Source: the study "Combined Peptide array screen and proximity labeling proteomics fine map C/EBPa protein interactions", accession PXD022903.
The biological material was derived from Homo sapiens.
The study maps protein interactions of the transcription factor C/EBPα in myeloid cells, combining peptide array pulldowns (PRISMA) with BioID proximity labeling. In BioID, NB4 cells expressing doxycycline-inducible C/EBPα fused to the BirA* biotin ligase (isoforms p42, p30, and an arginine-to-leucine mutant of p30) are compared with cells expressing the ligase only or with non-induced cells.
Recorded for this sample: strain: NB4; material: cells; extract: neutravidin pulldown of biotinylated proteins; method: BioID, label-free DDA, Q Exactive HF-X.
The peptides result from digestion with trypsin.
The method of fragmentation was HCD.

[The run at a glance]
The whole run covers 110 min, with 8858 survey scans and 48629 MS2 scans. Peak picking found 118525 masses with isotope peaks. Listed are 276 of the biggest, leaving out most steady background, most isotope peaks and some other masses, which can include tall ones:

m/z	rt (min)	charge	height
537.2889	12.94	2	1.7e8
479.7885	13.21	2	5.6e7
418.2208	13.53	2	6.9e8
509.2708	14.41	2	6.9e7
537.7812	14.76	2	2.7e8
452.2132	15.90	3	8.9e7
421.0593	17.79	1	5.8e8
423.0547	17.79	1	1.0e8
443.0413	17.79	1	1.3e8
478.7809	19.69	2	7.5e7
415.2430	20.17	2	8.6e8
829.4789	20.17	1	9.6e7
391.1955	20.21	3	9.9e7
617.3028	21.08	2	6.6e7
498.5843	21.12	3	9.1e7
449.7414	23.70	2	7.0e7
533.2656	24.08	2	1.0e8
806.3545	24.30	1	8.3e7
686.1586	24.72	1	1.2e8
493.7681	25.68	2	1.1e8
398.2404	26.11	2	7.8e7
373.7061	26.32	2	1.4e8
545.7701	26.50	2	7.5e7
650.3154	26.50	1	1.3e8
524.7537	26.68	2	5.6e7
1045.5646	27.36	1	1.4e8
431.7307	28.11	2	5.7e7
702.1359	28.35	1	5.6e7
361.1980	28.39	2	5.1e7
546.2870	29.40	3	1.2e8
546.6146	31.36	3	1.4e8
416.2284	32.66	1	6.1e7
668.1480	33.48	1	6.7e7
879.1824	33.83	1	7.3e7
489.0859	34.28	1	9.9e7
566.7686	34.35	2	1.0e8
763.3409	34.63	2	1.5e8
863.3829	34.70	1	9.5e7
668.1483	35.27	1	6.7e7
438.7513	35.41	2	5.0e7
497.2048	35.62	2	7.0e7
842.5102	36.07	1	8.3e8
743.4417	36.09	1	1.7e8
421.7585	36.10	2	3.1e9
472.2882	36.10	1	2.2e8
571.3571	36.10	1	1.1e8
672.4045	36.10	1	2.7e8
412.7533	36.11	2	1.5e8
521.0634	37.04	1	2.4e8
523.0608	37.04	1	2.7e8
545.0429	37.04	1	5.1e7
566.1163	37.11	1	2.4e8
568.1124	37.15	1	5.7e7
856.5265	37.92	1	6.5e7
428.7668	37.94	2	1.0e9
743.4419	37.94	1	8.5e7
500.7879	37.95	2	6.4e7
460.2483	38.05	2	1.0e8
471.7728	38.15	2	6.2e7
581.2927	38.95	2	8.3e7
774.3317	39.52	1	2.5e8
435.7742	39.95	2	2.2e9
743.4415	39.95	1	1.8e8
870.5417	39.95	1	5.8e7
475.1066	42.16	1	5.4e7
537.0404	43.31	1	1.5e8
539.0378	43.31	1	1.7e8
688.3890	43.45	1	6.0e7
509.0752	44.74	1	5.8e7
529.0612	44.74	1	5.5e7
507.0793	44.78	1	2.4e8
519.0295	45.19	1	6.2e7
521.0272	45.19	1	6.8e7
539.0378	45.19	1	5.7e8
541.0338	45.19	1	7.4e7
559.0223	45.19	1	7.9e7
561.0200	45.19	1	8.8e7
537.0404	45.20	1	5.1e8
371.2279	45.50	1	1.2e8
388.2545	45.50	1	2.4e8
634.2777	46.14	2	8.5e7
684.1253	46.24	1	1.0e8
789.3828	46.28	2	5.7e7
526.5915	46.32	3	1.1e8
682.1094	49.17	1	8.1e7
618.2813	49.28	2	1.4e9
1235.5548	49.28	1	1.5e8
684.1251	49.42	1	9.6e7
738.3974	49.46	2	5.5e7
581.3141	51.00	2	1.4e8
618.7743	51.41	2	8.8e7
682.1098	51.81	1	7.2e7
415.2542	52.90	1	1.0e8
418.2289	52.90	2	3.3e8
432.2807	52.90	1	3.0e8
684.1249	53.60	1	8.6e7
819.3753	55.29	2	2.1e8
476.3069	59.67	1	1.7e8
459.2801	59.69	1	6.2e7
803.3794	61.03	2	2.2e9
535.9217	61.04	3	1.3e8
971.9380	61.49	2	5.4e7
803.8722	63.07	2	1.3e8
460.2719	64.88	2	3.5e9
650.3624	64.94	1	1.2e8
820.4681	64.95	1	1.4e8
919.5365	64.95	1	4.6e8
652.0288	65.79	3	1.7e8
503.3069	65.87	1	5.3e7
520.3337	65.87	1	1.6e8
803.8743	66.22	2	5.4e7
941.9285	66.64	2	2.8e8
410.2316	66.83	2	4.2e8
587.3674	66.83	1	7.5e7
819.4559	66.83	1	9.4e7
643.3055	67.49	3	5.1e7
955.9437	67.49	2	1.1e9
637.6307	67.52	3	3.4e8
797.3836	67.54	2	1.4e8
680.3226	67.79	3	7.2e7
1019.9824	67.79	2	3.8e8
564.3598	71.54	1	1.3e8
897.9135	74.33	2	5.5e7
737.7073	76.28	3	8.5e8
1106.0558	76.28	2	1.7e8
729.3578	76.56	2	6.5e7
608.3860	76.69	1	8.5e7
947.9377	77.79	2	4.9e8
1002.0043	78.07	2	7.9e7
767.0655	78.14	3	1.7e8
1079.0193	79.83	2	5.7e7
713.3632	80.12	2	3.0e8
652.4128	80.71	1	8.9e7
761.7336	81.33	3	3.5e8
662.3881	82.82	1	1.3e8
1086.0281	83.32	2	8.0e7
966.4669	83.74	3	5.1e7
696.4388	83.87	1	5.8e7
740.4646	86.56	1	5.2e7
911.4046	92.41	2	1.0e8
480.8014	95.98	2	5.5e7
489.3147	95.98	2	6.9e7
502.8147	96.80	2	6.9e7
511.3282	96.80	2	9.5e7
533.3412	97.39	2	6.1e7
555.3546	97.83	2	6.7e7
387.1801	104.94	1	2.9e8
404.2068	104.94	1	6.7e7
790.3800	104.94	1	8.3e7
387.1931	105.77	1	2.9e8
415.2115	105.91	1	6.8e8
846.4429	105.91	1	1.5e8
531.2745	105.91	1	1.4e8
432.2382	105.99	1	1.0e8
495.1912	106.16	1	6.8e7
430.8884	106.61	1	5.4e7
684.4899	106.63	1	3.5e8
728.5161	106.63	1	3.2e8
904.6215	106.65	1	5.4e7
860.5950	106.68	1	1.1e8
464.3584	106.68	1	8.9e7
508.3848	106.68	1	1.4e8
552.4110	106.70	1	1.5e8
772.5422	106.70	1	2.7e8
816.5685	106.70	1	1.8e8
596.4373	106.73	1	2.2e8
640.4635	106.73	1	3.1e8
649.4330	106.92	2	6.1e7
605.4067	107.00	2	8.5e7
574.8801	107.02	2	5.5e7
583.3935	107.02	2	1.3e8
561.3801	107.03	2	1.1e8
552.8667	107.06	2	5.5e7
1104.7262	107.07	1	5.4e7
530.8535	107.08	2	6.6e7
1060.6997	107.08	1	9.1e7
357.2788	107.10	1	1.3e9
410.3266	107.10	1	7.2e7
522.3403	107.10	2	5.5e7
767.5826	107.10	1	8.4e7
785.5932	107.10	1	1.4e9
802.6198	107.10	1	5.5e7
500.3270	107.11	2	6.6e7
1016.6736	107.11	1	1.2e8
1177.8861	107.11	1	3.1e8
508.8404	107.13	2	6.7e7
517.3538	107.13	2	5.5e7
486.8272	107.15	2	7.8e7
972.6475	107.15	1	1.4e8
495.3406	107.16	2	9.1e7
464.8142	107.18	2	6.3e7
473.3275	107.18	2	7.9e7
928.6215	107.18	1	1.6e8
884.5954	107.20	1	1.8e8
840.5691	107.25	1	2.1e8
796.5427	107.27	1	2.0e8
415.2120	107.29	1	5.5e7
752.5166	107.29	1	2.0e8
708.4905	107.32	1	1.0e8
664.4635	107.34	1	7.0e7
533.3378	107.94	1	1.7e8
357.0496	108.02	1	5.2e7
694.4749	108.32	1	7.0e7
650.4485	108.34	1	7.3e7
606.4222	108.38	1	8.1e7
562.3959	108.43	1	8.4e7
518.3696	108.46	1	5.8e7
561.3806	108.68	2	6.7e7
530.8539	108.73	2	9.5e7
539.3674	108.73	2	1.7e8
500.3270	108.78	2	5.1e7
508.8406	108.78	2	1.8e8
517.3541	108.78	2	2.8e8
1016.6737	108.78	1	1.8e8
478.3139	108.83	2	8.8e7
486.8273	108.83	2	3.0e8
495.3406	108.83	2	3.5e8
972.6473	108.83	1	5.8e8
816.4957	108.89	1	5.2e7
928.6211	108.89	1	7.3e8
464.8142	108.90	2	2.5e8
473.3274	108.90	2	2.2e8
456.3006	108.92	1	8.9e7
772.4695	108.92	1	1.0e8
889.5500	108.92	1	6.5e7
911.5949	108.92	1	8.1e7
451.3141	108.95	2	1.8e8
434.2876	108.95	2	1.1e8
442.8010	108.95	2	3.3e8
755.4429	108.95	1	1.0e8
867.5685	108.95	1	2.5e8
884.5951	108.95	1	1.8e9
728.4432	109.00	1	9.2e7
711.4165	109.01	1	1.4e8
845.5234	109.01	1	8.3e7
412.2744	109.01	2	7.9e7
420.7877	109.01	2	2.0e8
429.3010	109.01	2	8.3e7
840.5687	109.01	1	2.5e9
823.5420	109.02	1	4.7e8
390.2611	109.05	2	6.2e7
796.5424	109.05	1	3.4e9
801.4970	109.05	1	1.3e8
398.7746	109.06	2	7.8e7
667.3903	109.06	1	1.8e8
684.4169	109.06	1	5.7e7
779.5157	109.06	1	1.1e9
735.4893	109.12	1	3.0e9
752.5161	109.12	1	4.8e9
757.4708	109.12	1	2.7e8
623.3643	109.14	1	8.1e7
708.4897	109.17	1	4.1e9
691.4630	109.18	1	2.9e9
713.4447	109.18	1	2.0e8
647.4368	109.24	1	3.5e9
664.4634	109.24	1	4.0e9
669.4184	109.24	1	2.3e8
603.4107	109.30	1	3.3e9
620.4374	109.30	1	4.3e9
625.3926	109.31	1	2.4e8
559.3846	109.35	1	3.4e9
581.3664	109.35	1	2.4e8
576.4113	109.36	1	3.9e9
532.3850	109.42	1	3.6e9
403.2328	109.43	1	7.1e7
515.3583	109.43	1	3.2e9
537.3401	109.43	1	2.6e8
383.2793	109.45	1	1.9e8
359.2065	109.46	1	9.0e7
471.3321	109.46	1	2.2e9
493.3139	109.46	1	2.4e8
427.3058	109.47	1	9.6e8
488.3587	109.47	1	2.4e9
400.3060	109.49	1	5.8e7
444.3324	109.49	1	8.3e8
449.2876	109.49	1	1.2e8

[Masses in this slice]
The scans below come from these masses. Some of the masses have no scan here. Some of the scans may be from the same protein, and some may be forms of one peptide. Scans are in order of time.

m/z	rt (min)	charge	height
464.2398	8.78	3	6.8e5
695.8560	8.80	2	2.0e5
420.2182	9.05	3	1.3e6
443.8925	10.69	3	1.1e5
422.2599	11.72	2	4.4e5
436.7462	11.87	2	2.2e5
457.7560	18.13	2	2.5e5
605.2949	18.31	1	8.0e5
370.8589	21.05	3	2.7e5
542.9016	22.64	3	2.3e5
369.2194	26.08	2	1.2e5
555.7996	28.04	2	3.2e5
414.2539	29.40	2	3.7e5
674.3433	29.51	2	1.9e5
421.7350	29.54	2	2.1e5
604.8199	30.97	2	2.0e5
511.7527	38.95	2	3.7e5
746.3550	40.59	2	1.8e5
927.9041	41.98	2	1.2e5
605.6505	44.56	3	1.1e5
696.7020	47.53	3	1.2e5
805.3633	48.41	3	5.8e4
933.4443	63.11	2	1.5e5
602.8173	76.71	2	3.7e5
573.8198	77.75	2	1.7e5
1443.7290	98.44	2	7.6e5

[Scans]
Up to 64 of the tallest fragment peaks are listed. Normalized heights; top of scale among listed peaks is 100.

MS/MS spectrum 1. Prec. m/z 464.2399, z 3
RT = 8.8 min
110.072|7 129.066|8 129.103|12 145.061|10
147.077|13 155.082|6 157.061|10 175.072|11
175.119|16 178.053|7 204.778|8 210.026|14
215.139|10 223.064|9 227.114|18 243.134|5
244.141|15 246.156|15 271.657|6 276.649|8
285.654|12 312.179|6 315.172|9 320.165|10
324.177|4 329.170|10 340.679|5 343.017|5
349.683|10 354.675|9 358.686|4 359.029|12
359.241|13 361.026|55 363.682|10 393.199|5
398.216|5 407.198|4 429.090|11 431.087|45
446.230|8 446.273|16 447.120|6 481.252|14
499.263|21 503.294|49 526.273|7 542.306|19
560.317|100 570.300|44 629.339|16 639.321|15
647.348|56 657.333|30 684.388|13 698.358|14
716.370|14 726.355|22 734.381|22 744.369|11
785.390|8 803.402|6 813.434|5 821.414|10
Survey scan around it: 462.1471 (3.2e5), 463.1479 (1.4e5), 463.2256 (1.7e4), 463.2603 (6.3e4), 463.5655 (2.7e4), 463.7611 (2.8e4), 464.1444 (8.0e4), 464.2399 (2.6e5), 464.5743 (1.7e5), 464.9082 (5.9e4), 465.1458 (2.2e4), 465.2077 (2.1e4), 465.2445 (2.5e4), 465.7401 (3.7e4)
Interpretation: SRPGTASSSGGSIAR [99%]
Protein: Nuclear receptor corepressor 2 (NCOR2, Q9Y618)
Assigned peaks:
145.061,int. SG
147.077,int. SS-CO
155.082,int. PG
157.061,int. SS-H2O
175.072,int. SS
175.119,y1
227.114,b2-NH3
244.141,b2
246.156,y2
271.657,y6-H2O²⁺
276.649,b6-H2O²⁺
285.654,b6²⁺
315.172,y7-H2O²⁺
320.165,b7-H2O²⁺
324.177,y7²⁺
329.170,b7²⁺
358.686,y8-H2O²⁺
359.241,y3
363.682,b8-H2O²⁺
398.216,b4
407.198,b9-H2O²⁺
446.273,y4
481.252,b5-H2O
499.263,b5
503.294,y5
542.306,y6-H2O
560.317,y6
570.300,b6
629.339,y7-H2O
639.321,b7-H2O
647.348,y7
657.333,b7
716.370,y8-H2O
726.355,b8-H2O
734.381,y8
744.369,b8
803.402,y9-H2O
821.414,y9

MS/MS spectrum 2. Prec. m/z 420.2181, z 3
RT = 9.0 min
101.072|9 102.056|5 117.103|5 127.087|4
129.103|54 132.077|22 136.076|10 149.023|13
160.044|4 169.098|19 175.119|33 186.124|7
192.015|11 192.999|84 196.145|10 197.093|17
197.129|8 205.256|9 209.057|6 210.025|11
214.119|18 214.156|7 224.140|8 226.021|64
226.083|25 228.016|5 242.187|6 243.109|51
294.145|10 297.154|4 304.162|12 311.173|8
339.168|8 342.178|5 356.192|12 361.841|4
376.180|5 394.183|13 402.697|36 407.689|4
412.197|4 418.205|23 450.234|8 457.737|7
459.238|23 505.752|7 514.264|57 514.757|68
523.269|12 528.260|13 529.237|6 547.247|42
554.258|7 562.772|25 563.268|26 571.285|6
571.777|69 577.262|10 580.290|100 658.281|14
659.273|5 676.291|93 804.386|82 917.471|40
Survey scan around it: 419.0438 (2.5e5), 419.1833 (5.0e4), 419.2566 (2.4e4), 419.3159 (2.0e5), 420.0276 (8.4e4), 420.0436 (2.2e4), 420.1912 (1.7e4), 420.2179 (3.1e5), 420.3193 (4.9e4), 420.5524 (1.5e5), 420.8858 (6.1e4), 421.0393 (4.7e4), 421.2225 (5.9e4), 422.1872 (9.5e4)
Interpretation: VNQLKEENER [99%]
Protein: CCAAT/enhancer-binding protein gamma (CEBPG, P53567)
Assigned peaks:
101.072,immonium Q
102.056,immonium E
175.119,y1
186.124,a2
197.093,b2-NH3
214.119,b2
242.187,int. LK
243.109,int. NQ
304.162,y2
342.178,b3
356.192,int. NQL
394.183,y6-NH3²⁺
402.697,y6²⁺
418.205,y3
450.234,y7-H2O²⁺
459.238,y7²⁺
514.264,y8-H2O²⁺
514.757,y8-NH3²⁺
523.269,y8²⁺
529.237,y4-H2O
547.247,y4
571.285,y9-H2O²⁺
571.777,y9-NH3²⁺
580.290,y9²⁺
658.281,y5-H2O
676.291,y5
804.386,y6
917.471,y7

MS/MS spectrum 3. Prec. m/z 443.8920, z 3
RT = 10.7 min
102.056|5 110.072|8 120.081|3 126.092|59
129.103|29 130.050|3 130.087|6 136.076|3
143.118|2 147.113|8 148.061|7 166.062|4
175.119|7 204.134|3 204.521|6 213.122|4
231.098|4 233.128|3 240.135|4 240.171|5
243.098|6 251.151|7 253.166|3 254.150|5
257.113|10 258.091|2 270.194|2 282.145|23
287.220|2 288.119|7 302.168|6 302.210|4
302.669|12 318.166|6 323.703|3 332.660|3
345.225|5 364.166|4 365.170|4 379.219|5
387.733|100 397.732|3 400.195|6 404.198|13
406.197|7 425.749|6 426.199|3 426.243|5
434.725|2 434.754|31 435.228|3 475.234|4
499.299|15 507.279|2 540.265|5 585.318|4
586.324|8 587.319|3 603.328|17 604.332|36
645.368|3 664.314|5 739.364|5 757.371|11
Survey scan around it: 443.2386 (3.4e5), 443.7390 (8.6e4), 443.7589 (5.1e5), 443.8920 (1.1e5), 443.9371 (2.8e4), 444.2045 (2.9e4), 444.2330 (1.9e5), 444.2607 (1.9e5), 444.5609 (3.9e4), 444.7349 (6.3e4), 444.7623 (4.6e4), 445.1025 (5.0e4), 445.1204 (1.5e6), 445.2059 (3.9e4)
Interpretation: IHTGEKPYPC(cam)K [90%]
Protein: DNA-binding protein REPIN1 (REPIN1, Q9BWE0)
Assigned peaks:
102.056,immonium E
110.072,immonium H
129.103,y1-H2O
130.087,y1-NH3
136.076,immonium Y
147.113,y1
251.151,b2
332.660,y5²⁺
404.198,y3
406.197,y10³⁺
540.265,y9²⁺
664.314,y5

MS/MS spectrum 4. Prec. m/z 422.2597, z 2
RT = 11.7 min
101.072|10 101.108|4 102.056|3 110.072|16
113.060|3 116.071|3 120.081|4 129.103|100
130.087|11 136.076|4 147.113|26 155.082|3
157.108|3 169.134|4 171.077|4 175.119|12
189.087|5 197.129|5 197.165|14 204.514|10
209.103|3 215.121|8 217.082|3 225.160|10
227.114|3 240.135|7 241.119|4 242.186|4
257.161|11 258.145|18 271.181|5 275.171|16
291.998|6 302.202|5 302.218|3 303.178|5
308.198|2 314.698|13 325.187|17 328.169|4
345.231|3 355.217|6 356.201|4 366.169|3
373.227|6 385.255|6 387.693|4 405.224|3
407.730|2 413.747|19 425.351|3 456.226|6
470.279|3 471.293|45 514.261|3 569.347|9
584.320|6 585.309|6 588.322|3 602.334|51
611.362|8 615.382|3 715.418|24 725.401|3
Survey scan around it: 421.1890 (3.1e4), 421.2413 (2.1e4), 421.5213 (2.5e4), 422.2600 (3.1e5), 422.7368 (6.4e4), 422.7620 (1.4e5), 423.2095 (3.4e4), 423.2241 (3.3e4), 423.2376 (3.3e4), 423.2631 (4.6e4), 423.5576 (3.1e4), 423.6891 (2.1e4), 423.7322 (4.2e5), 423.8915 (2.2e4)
Interpretation: KIMPVQK [99%]
Protein: Small ribosomal subunit protein uS5 (RPS2, P15880)
Assigned peaks:
101.072,immonium Q
101.108,a1
129.103,y1-H2O
130.087,y1-NH3
147.113,y1
169.134,int. PV-CO
197.129,int. PV
225.160,b2-NH3
242.186,b2
257.161,y2-H2O
258.145,y2-NH3
275.171,y2
325.187,int. PVQ
328.169,int. MPV
345.231,a3
355.217,b3-H2O
356.201,b3-NH3
373.227,b3
413.747,parent-NH3²⁺
456.226,int. MPVQ
470.279,b4
471.293,y4
569.347,b5
585.309,y5-NH3
602.334,y5
715.418,y6

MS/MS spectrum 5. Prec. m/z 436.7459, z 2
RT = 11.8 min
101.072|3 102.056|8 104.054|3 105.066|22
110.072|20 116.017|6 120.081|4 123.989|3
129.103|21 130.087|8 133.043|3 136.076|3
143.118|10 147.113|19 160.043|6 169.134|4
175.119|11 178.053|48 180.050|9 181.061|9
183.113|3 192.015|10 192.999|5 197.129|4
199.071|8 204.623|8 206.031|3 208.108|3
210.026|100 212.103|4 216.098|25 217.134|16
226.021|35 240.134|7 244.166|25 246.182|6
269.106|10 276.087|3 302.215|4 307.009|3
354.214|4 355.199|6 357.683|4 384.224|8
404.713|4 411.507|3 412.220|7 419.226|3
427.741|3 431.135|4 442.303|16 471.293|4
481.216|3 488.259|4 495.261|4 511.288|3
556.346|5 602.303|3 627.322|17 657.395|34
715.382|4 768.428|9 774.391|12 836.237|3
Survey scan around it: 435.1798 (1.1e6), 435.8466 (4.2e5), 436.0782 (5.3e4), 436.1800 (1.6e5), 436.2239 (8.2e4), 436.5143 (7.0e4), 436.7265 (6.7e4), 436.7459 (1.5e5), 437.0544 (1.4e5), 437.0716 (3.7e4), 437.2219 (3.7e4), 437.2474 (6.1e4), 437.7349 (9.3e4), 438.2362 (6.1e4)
Interpretation: SQTNPVVK [99%]
Protein: Ubinuclein-2 (UBN2, Q6ZU65)
Assigned peaks:
101.072,immonium Q
129.103,y1-H2O
130.087,y1-NH3
147.113,y1
199.071,b2-NH3
216.098,b2
246.182,y2
384.224,y7-H2O²⁺
412.220,int. TNPV
427.741,parent-H2O²⁺
442.303,y4
556.346,y5
657.395,y6
768.428,y7-NH3

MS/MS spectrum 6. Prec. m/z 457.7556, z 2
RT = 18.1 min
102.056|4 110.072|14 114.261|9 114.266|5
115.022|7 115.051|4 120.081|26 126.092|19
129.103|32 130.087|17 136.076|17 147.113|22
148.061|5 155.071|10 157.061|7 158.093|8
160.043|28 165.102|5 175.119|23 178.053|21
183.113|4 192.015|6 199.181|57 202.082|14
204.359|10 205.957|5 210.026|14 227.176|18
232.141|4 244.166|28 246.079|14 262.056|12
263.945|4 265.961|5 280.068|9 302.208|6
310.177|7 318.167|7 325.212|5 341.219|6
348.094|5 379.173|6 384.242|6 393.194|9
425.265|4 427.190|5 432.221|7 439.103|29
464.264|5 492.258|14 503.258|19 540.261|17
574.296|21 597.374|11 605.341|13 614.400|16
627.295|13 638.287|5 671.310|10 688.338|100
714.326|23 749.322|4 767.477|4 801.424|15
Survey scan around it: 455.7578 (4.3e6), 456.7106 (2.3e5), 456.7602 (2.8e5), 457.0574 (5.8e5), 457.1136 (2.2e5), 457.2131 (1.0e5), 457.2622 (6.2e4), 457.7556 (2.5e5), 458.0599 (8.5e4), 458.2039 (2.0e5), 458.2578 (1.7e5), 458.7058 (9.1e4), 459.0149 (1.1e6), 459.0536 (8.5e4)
Interpretation: LLNAAQER [99%]
Protein: DNA repair protein XRCC4 (XRCC4, Q13426)
Assigned peaks:
102.056,immonium E
158.093,y1-NH3
175.119,y1
199.181,a2
227.176,b2
341.219,b3
432.221,y3
503.258,y4
574.296,y5
671.310,y6-NH3
688.338,y6
801.424,y7

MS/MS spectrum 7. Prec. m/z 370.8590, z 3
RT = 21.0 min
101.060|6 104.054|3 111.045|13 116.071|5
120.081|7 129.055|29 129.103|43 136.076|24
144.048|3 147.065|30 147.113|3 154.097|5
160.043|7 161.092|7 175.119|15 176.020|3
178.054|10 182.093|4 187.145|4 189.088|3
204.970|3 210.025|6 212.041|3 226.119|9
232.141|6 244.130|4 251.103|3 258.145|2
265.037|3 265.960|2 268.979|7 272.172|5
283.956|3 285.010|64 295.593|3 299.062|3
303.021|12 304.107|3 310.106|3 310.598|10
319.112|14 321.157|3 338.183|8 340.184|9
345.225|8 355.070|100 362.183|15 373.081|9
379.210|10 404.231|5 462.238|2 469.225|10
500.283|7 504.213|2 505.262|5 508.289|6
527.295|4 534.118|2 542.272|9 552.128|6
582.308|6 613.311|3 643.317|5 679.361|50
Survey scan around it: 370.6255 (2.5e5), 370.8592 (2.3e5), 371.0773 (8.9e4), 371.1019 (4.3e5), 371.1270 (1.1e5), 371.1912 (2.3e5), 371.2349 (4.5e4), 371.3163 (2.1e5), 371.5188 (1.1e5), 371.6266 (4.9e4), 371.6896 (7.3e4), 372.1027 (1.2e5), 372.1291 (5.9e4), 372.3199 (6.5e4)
Interpretation: TSDKPLMYR [99%]
Protein: Ubinuclein-2 (UBN2, Q6ZU65)
Assigned peaks:
104.054,immonium M
136.076,immonium Y
161.092,a2
175.119,y1
189.088,b2
321.157,y2-NH3
338.183,y2
340.184,y5²⁺
404.231,y6²⁺
469.225,y3
505.262,y8²⁺
582.308,y4
679.361,y5

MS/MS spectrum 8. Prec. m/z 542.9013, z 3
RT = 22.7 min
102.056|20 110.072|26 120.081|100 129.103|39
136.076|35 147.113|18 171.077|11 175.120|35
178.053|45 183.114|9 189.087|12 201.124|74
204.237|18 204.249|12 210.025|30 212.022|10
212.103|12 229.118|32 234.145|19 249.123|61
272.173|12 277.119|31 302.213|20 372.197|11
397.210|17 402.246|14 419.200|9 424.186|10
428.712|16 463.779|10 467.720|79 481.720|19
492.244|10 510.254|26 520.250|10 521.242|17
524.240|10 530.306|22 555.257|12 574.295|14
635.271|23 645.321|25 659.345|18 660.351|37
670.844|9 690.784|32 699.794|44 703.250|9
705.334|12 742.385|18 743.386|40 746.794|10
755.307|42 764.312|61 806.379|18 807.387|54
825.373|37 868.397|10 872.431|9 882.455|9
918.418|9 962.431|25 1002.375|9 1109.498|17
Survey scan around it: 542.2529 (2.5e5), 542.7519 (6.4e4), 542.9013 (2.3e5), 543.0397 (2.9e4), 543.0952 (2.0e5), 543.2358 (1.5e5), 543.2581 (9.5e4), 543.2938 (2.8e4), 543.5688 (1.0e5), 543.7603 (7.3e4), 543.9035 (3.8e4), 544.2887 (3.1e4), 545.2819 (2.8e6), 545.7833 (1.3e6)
Interpretation: VEEC(cam)FHGENQYSK [99%]
Protein: Methylcytosine dioxygenase TET2 (TET2, Q6N021)
Assigned peaks:
102.056,immonium E
110.072,immonium H
120.081,immonium F
129.103,y1-H2O
136.076,immonium Y
147.113,y1
201.124,a2
229.118,b2
234.145,y2
397.210,y3
481.720,y8²⁺
555.257,y9²⁺
635.271,y10²⁺
690.784,y11-H2O²⁺
699.794,y11²⁺
755.307,y12-H2O²⁺
764.312,y12²⁺
825.373,y7
962.431,y8
1109.498,y9

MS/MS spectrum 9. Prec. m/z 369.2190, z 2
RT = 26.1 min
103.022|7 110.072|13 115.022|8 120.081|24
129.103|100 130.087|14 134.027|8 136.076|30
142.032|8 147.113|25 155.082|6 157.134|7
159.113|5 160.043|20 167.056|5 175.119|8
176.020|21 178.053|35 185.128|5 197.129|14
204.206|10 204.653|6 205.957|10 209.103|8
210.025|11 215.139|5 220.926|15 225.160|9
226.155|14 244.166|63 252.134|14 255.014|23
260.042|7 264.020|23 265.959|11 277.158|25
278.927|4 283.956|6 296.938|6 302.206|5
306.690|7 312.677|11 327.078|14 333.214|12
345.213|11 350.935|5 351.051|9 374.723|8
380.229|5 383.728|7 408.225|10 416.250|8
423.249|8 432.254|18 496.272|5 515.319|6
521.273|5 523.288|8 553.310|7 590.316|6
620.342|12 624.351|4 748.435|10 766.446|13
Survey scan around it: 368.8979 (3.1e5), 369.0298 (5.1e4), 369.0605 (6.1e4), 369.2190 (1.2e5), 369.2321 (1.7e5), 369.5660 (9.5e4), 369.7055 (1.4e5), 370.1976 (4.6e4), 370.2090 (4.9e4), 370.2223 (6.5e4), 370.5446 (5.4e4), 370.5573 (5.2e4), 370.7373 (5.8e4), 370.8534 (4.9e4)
Interpretation: LAHAPTK [90%]; or LAHATPK [5%]
Two adjacent residues could be the other way round.
Protein: Retinitis pigmentosa 9 protein (RP9, Q8TA86)
Assigned peaks (top candidate):
110.072,immonium H
129.103,y1-H2O
130.087,y1-NH3
147.113,y1
157.134,a2
185.128,b2
277.158,y5²⁺
312.677,y6²⁺
345.213,y3
416.250,y4
553.310,y5
624.351,y6

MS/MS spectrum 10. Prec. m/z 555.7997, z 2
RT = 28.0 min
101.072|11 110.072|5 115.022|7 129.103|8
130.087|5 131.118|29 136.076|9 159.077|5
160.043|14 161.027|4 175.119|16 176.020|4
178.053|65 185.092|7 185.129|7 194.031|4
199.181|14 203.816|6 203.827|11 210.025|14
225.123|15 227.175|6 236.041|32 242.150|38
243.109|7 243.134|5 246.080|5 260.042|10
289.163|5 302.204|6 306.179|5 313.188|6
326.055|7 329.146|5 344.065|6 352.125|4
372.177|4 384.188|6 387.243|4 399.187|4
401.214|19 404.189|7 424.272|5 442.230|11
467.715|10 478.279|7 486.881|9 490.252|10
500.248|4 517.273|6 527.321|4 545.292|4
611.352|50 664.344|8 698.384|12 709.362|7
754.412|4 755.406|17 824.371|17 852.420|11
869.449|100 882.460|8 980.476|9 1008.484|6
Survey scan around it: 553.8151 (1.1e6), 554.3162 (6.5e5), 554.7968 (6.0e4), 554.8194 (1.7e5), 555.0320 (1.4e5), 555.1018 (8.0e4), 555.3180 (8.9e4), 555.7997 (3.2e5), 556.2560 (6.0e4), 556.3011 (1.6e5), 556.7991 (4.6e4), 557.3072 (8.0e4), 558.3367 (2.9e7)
Interpretation: LQNGSPLPER [99%]
Protein: Methylcytosine dioxygenase TET2 (TET2, Q6N021)
Assigned peaks:
101.072,immonium Q
175.119,y1
185.092,int. SP
225.123,b2-NH3
242.150,b2
243.109,int. QN
306.179,y5²⁺
384.188,y3-NH3
401.214,y3
490.252,y9-H2O²⁺
500.248,b5
611.352,y5
698.384,y6
755.406,y7
852.420,y8-NH3
869.449,y8
980.476,y9-NH3

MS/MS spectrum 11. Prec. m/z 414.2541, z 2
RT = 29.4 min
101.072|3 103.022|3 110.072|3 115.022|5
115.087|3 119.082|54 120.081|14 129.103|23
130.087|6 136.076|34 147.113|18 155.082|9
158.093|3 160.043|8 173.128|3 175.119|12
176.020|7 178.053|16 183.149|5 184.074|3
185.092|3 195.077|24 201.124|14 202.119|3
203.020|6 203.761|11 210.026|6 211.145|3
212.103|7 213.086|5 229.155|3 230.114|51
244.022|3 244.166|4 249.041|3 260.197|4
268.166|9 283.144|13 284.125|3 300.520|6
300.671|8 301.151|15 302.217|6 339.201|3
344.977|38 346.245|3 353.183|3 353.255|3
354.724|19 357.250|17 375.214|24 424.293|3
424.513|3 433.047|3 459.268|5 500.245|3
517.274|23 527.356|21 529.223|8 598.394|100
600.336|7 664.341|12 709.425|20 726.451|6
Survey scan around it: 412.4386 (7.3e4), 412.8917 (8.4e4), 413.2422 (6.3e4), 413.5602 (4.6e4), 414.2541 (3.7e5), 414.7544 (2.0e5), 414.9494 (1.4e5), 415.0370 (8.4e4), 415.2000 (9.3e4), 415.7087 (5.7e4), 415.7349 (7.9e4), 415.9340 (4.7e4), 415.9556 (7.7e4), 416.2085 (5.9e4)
Interpretation: TQALGPLK [99%]
Protein: Nuclear receptor corepressor 2 (NCOR2, Q9Y618)
Assigned peaks:
101.072,immonium Q
129.103,y1-H2O
130.087,y1-NH3
147.113,y1
202.119,a2
212.103,b2-H2O
213.086,b2-NH3
230.114,b2
260.197,y2
268.166,int. LGP
283.144,b3-H2O
284.125,b3-NH3
301.151,b3
339.201,int. ALGP
357.250,y3
527.356,y5
598.394,y6
709.425,y7-NH3
726.451,y7

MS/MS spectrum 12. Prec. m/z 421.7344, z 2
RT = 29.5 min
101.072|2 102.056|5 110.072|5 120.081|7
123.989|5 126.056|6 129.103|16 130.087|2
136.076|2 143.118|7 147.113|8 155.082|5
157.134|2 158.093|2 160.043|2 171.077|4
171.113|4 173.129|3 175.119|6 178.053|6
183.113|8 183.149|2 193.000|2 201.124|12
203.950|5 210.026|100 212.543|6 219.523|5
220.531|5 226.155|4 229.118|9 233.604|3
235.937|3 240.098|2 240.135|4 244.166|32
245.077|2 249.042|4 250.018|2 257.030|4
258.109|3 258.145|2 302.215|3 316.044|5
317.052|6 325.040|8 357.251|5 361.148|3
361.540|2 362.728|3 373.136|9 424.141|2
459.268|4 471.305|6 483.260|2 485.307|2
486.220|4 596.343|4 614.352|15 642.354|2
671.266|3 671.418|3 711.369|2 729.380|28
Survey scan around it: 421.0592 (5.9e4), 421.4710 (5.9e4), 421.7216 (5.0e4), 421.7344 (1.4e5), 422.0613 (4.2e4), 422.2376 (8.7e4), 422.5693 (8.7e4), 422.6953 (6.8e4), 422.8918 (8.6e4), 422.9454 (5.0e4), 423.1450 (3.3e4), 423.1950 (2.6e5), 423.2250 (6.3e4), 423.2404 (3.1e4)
Interpretation: LDEQLPK [99%]
Protein: E3 SUMO-protein ligase ZNF451 (ZNF451, Q9Y4E5)
Assigned peaks:
101.072,immonium Q
102.056,immonium E
129.103,y1-H2O
130.087,y1-NH3
147.113,y1
201.124,a2
226.155,y2-H2O
229.118,b2
244.166,y2
357.251,y3
373.136,int. DEQ
485.307,y4
486.220,b4
596.343,y5-H2O
614.352,y5
711.369,y6-H2O
729.380,y6

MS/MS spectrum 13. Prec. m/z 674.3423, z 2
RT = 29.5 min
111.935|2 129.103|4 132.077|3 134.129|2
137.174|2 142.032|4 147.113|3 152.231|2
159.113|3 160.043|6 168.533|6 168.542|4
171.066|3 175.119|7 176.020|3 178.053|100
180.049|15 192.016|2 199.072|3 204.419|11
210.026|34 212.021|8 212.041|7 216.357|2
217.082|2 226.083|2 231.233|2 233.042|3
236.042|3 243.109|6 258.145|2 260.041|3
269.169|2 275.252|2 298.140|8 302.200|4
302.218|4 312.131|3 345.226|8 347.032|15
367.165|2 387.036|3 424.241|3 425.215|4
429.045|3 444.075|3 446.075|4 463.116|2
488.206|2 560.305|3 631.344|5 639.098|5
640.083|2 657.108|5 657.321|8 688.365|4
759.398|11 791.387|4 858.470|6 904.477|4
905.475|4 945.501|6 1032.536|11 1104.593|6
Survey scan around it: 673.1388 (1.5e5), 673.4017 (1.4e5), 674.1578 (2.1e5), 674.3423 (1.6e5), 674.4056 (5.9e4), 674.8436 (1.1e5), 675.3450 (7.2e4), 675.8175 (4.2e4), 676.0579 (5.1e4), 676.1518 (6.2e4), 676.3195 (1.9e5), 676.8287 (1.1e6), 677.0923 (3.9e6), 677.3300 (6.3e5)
Interpretation: ESVSSVAQENAVK [90%]
Protein: Methylcytosine dioxygenase TET2 (TET2, Q6N021)
Assigned peaks:
129.103,y1-H2O
147.113,y1
199.072,b2-H2O
217.082,b2
298.140,b3-H2O
560.305,y5
688.365,y6
759.398,y7
858.470,y8
945.501,y9
1032.536,y10

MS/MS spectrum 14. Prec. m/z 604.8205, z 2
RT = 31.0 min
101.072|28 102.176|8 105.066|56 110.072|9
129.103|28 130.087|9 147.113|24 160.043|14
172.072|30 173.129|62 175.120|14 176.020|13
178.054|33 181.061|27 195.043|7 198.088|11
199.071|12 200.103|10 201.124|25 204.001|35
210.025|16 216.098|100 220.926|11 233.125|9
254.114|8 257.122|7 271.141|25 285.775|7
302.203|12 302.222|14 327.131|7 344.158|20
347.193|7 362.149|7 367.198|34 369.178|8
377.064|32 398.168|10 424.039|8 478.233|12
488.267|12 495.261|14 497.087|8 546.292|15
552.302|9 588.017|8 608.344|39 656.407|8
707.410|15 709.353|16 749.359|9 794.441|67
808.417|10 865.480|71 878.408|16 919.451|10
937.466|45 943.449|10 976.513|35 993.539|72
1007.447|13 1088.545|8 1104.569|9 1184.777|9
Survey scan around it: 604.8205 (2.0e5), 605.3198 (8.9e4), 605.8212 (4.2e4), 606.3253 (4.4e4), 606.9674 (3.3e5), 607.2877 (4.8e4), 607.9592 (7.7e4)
Interpretation: SQQASVLQGYK [99%]
Protein: Methylcytosine dioxygenase TET2 (TET2, Q6N021)
Assigned peaks:
101.072,immonium Q
129.103,y1-H2O
130.087,y1-NH3
147.113,y1
198.088,b2-H2O
199.071,b2-NH3
200.103,int. QA
216.098,b2
327.131,b3-NH3
344.158,b3
367.198,y3
398.168,b4-NH3
478.233,y4-NH3
488.267,y9-H2O²⁺
495.261,y4
552.302,y10-H2O²⁺
608.344,y5
707.410,y6
794.441,y7
865.480,y8
976.513,y9-NH3
993.539,y9
1104.569,y10-NH3

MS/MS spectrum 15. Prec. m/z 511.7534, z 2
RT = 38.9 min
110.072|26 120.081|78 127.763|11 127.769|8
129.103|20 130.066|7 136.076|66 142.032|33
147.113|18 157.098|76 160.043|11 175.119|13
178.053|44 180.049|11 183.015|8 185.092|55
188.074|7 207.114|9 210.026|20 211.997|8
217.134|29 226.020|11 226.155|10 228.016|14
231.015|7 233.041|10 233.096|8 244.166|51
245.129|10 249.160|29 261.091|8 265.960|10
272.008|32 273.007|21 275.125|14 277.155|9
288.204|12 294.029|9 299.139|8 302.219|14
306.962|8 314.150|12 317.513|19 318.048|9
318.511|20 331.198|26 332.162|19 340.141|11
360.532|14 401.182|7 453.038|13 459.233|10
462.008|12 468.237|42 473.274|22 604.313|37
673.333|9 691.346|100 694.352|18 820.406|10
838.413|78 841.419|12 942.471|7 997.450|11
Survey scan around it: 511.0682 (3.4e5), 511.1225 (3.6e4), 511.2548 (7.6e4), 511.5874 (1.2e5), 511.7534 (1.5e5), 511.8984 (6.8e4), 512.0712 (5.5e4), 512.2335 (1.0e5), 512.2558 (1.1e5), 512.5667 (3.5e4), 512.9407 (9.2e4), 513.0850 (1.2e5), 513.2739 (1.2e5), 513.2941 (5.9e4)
Interpretation: SPFSMAASPK [99%]
Protein: Ubinuclein-2 (UBN2, Q6ZU65)
Assigned peaks:
120.081,immonium F
129.103,y1-H2O
147.113,y1
157.098,a2
185.092,b2
217.134,int. PF-CO
226.155,y2-H2O
244.166,y2
245.129,int. PF
314.150,b3-H2O
331.198,y3
332.162,b3
401.182,b4-H2O
459.233,y9-H2O²⁺
468.237,y9²⁺
473.274,y5
604.313,y6
673.333,y7-H2O
691.346,y7
820.406,y8-H2O
838.413,y8

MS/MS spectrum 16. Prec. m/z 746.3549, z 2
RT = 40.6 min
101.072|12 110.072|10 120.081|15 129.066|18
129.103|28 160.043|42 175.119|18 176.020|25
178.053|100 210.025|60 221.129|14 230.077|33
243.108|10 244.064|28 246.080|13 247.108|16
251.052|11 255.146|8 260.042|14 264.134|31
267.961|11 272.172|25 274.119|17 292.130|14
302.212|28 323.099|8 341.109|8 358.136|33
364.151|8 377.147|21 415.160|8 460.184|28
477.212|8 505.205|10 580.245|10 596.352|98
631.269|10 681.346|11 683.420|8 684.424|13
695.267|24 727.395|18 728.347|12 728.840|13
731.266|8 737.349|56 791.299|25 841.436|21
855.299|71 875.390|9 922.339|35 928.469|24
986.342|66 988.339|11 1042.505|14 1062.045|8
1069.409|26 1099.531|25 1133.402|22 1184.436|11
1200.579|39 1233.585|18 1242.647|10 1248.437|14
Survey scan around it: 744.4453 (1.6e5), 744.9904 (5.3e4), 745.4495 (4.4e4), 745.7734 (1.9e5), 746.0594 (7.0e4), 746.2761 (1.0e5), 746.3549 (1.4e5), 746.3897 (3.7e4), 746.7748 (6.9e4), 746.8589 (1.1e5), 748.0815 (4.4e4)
Interpretation: QYTGNSNMPGGLPR [99%]
Protein: Methylcytosine dioxygenase TET2 (TET2, Q6N021)
Assigned peaks:
101.072,a1
175.119,y1
255.146,y2-NH3
264.134,a2
272.172,y2
274.119,b2-H2O
292.130,b2
596.352,y6
727.395,y7
737.349,parent-H2O²⁺
841.436,y8
928.469,y9
1042.505,y10
1099.531,y11
1200.579,y12
Probably co-isolated: GANDFMC(cam)DEM(ox)ER/2 at m/z 745.77, with b2 129.066, b3 243.108, b4 358.136, b5 505.205, y5 695.267, y6 855.299, y7 986.342, y8 1133.402, y9 1248.437

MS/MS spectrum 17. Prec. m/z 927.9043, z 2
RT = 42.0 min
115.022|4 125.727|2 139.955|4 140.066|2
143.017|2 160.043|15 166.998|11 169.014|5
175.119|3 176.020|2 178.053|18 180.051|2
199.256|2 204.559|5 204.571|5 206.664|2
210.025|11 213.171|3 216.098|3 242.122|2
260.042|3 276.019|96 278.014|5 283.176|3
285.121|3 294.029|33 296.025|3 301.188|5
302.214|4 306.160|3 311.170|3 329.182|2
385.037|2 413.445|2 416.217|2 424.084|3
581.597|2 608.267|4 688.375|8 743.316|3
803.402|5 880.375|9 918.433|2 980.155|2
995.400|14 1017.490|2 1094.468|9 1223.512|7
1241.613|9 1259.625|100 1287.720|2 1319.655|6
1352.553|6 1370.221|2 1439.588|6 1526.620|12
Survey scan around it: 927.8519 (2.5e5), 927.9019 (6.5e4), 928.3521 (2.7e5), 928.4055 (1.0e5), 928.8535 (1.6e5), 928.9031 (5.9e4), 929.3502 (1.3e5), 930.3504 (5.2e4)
Interpretation: AGSISSEEVDGSQGNMMR [99%]
Protein: Biorientation of chromosomes in cell division protein 1-like 1 (BOD1L1, Q8NFC6)
Assigned peaks:
175.119,y1
216.098,b3
301.188,a4
306.160,y2
311.170,b4-H2O
329.182,b4
416.217,b5
608.267,y5
743.316,b8-H2O
880.375,y8
995.400,y9
1094.468,y10
1223.512,y11
1352.553,y12
1439.588,y13
1526.620,y14

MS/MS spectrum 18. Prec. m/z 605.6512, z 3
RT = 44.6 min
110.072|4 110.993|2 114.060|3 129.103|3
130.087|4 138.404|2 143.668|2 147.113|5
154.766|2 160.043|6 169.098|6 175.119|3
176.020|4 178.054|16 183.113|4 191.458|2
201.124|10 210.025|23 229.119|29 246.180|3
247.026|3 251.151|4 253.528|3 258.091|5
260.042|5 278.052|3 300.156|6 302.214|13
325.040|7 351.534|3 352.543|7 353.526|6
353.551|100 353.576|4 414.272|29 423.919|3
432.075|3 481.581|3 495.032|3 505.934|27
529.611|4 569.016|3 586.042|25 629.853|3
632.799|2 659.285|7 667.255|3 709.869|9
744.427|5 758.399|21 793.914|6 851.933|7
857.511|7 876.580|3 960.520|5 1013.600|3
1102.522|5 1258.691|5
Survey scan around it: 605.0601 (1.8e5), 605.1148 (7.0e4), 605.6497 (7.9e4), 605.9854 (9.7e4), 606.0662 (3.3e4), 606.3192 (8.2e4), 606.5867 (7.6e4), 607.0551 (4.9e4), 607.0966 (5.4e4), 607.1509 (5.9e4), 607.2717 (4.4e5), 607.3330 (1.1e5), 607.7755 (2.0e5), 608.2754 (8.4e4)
Interpretation: LDAPC(cam)SGTGVISKDPAVK [99%]
Protein: 28S rRNA (cytosine(4447)-C(5))-methyltransferase (NOP2, P46087)
Assigned peaks:
129.103,y1-H2O
130.087,y1-NH3
147.113,y1
201.124,a2
229.119,b2
246.180,y2
300.156,b3
414.272,y4
505.934,y15³⁺
529.611,y16³⁺
629.853,y13²⁺
709.869,y14²⁺
744.427,y7
758.399,y15²⁺
793.914,y16²⁺
857.511,y8
1013.600,y10
1258.691,y13

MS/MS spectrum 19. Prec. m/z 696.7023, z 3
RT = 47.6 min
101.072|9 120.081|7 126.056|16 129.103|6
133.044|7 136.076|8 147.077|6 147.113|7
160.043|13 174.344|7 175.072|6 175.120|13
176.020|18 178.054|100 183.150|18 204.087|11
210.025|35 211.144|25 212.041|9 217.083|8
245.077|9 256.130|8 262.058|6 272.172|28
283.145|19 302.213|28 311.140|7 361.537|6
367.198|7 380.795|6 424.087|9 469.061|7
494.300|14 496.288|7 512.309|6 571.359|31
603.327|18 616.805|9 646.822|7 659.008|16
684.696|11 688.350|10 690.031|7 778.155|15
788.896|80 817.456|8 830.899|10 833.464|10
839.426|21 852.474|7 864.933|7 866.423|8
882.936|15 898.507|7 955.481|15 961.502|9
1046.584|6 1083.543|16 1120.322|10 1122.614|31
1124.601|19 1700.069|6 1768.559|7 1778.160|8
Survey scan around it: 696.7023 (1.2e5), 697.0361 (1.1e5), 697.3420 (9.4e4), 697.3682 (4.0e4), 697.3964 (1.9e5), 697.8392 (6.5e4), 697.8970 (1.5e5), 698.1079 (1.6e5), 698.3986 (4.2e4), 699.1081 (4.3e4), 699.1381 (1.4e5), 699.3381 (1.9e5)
Interpretation: LPLSTPSPGNGSQGSHPLVSR [90%]
Protein: Ubinuclein-2 (UBN2, Q6ZU65)
Assigned peaks:
101.072,immonium Q
175.120,y1
183.150,a2
211.144,b2
494.300,b5-H2O
512.309,b5
571.359,y5
659.008,y20³⁺
688.350,y14-NH3²⁺
788.896,y16²⁺
830.899,y17-NH3²⁺
839.426,y17²⁺
852.474,y8
882.936,y18²⁺
1124.601,y11

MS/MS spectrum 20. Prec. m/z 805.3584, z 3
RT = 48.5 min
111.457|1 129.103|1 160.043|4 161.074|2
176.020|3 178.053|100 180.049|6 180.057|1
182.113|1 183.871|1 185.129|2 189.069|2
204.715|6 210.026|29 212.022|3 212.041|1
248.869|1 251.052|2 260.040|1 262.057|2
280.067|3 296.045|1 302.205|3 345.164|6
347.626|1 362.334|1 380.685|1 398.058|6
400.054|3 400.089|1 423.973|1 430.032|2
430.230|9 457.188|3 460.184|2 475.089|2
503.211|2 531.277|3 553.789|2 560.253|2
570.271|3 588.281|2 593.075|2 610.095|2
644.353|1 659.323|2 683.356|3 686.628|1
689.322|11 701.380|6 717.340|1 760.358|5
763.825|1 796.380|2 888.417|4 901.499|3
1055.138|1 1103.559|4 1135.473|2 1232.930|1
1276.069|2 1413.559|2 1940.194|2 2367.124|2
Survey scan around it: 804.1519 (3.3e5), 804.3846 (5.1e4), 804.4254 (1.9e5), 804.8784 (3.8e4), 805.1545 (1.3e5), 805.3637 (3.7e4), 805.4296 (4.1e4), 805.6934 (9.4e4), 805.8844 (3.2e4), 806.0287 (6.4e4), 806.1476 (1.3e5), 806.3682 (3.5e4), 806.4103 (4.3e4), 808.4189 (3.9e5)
Interpretation: LASGEEFC(cam)SGSSSNLQAPGGSSER [90%]
Protein: Methylcytosine dioxygenase TET2 (TET2, Q6N021)
Assigned peaks:
185.129,b2
345.164,y7²⁺
380.685,y8²⁺
689.322,y7
717.340,y15²⁺
760.358,y8
888.417,y9
1413.559,b14

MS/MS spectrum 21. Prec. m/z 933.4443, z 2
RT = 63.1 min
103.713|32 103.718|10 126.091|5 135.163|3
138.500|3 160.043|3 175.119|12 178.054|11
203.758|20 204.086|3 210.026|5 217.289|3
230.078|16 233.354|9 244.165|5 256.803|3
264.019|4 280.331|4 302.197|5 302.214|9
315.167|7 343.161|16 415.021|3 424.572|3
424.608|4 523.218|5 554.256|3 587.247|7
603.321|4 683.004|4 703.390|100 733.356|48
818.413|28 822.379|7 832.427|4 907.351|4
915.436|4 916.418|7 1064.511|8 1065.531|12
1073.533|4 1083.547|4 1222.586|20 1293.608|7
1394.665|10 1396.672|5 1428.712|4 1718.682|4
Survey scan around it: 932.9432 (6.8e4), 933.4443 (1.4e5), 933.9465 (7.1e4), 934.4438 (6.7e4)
Interpretation: NDIQTAGTMTVPLC(cam)SEK isolated at M+1 [99%]
Protein: Methylcytosine dioxygenase TET2 (TET2, Q6N021)
Assigned peaks:
230.078,b2
315.167,a3
343.161,b3
523.218,y4
554.256,b5-H2O
587.247,int. PLC(cam)SE
733.356,y6
818.413,y15²⁺
832.427,y7
1064.511,y9
1222.586,y11
1293.608,y12
1394.665,y13

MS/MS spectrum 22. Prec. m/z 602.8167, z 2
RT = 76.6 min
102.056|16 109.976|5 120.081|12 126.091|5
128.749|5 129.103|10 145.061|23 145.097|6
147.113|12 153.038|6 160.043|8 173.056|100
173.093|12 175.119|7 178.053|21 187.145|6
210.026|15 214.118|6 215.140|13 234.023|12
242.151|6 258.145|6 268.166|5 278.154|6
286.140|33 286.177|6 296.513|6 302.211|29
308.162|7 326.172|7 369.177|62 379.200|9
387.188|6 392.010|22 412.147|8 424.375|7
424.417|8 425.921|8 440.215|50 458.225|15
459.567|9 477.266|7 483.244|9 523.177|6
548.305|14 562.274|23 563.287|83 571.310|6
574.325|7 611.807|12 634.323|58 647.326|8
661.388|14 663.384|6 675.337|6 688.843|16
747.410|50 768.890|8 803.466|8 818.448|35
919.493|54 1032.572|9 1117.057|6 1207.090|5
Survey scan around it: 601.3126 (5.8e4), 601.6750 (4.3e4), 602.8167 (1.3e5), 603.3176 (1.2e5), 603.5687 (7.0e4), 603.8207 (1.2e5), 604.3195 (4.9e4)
Interpretation: EEKALNLEMK [99%]
Protein: WD repeat-containing protein 87 (WDR87, Q6ZQQ6)
Assigned peaks:
102.056,a1
129.103,y1-H2O
147.113,y1
278.154,y2
369.177,b3-H2O
387.188,b3
440.215,b4-H2O
458.225,b4
571.310,b5
634.323,y5
747.410,y6
818.448,y7

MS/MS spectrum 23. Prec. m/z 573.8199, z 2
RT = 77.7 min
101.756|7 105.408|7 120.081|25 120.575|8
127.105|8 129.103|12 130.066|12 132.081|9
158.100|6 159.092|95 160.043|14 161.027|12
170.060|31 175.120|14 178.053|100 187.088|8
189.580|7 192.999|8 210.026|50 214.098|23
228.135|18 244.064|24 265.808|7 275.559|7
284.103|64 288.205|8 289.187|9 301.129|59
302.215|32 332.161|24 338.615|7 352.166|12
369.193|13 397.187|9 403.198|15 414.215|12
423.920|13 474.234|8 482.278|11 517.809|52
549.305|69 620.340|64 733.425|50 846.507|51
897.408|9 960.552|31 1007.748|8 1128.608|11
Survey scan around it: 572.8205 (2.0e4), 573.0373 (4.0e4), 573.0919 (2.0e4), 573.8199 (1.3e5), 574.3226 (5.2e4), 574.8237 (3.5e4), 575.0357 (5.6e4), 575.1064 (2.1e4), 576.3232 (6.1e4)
Interpretation: WNLTSGSLLR [99%]
Protein: WD repeat-containing protein 87 (WDR87, Q6ZQQ6)
Assigned peaks:
159.092,immonium W
175.120,y1
284.103,b2-NH3
288.205,y2
301.129,b2
397.187,b3-NH3
414.215,b3
733.425,y7
846.507,y8
960.552,y9

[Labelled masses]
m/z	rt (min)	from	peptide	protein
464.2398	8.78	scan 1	SRPGTASSSGGSIAR	NCOR2
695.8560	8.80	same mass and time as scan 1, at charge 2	SRPGTASSSGGSIAR	NCOR2
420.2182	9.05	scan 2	VNQLKEENER	CEBPG
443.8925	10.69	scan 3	IHTGEKPYPC(cam)K	REPIN1
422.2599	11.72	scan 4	KIMPVQK	RPS2
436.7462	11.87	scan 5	SQTNPVVK	UBN2
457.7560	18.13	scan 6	LLNAAQER	XRCC4
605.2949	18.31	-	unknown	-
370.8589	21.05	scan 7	TSDKPLMYR	UBN2
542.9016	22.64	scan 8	VEEC(cam)FHGENQYSK	TET2
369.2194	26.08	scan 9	LAHAPTK	RP9
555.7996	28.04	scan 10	LQNGSPLPER	TET2
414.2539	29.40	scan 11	TQALGPLK	NCOR2
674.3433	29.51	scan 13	ESVSSVAQENAVK	TET2
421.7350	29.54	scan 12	LDEQLPK	ZNF451
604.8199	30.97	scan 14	SQQASVLQGYK	TET2
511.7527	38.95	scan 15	SPFSMAASPK	UBN2
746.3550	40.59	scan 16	QYTGNSNMPGGLPR	TET2
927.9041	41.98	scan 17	AGSISSEEVDGSQGNMMR	BOD1L1
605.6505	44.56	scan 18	LDAPC(cam)SGTGVISKDPAVK	NOP2
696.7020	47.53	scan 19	LPLSTPSPGNGSQGSHPLVSR	UBN2
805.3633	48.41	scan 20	LASGEEFC(cam)SGSSSNLQAPGGSSER	TET2
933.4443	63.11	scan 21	NDIQTAGTMTVPLC(cam)SEK isolated at M+1	TET2
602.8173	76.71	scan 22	EEKALNLEMK	WDR87
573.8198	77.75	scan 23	WNLTSGSLLR	WDR87
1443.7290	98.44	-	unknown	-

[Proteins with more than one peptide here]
- Scans 1 and 11: 2 peptides of Nuclear receptor corepressor 2 (NCOR2, Q9Y618). These scans cover residues 1399-1406 and 1510-1524 of its 2514 residues.
- Scans 5, 7, 15 and 19: 4 peptides of Ubinuclein-2 (UBN2, Q6ZU65). These scans cover residues 950-957, 973-1002 and 1029-1038 of its 1347 residues.
- Scans 8, 10, 13, 14, 16, 20 and 21: 7 peptides of Methylcytosine dioxygenase TET2 (TET2, Q6N021). These scans cover residues 34-43, 149-161, 346-369, 488-504, 604-617, 781-793 and 890-900 of its 2002 residues.
- Scans 22 and 23: 2 peptides of WD repeat-containing protein 87 (WDR87, Q6ZQQ6). These scans cover residues 271-280 and 1959-1968 of its 2873 residues.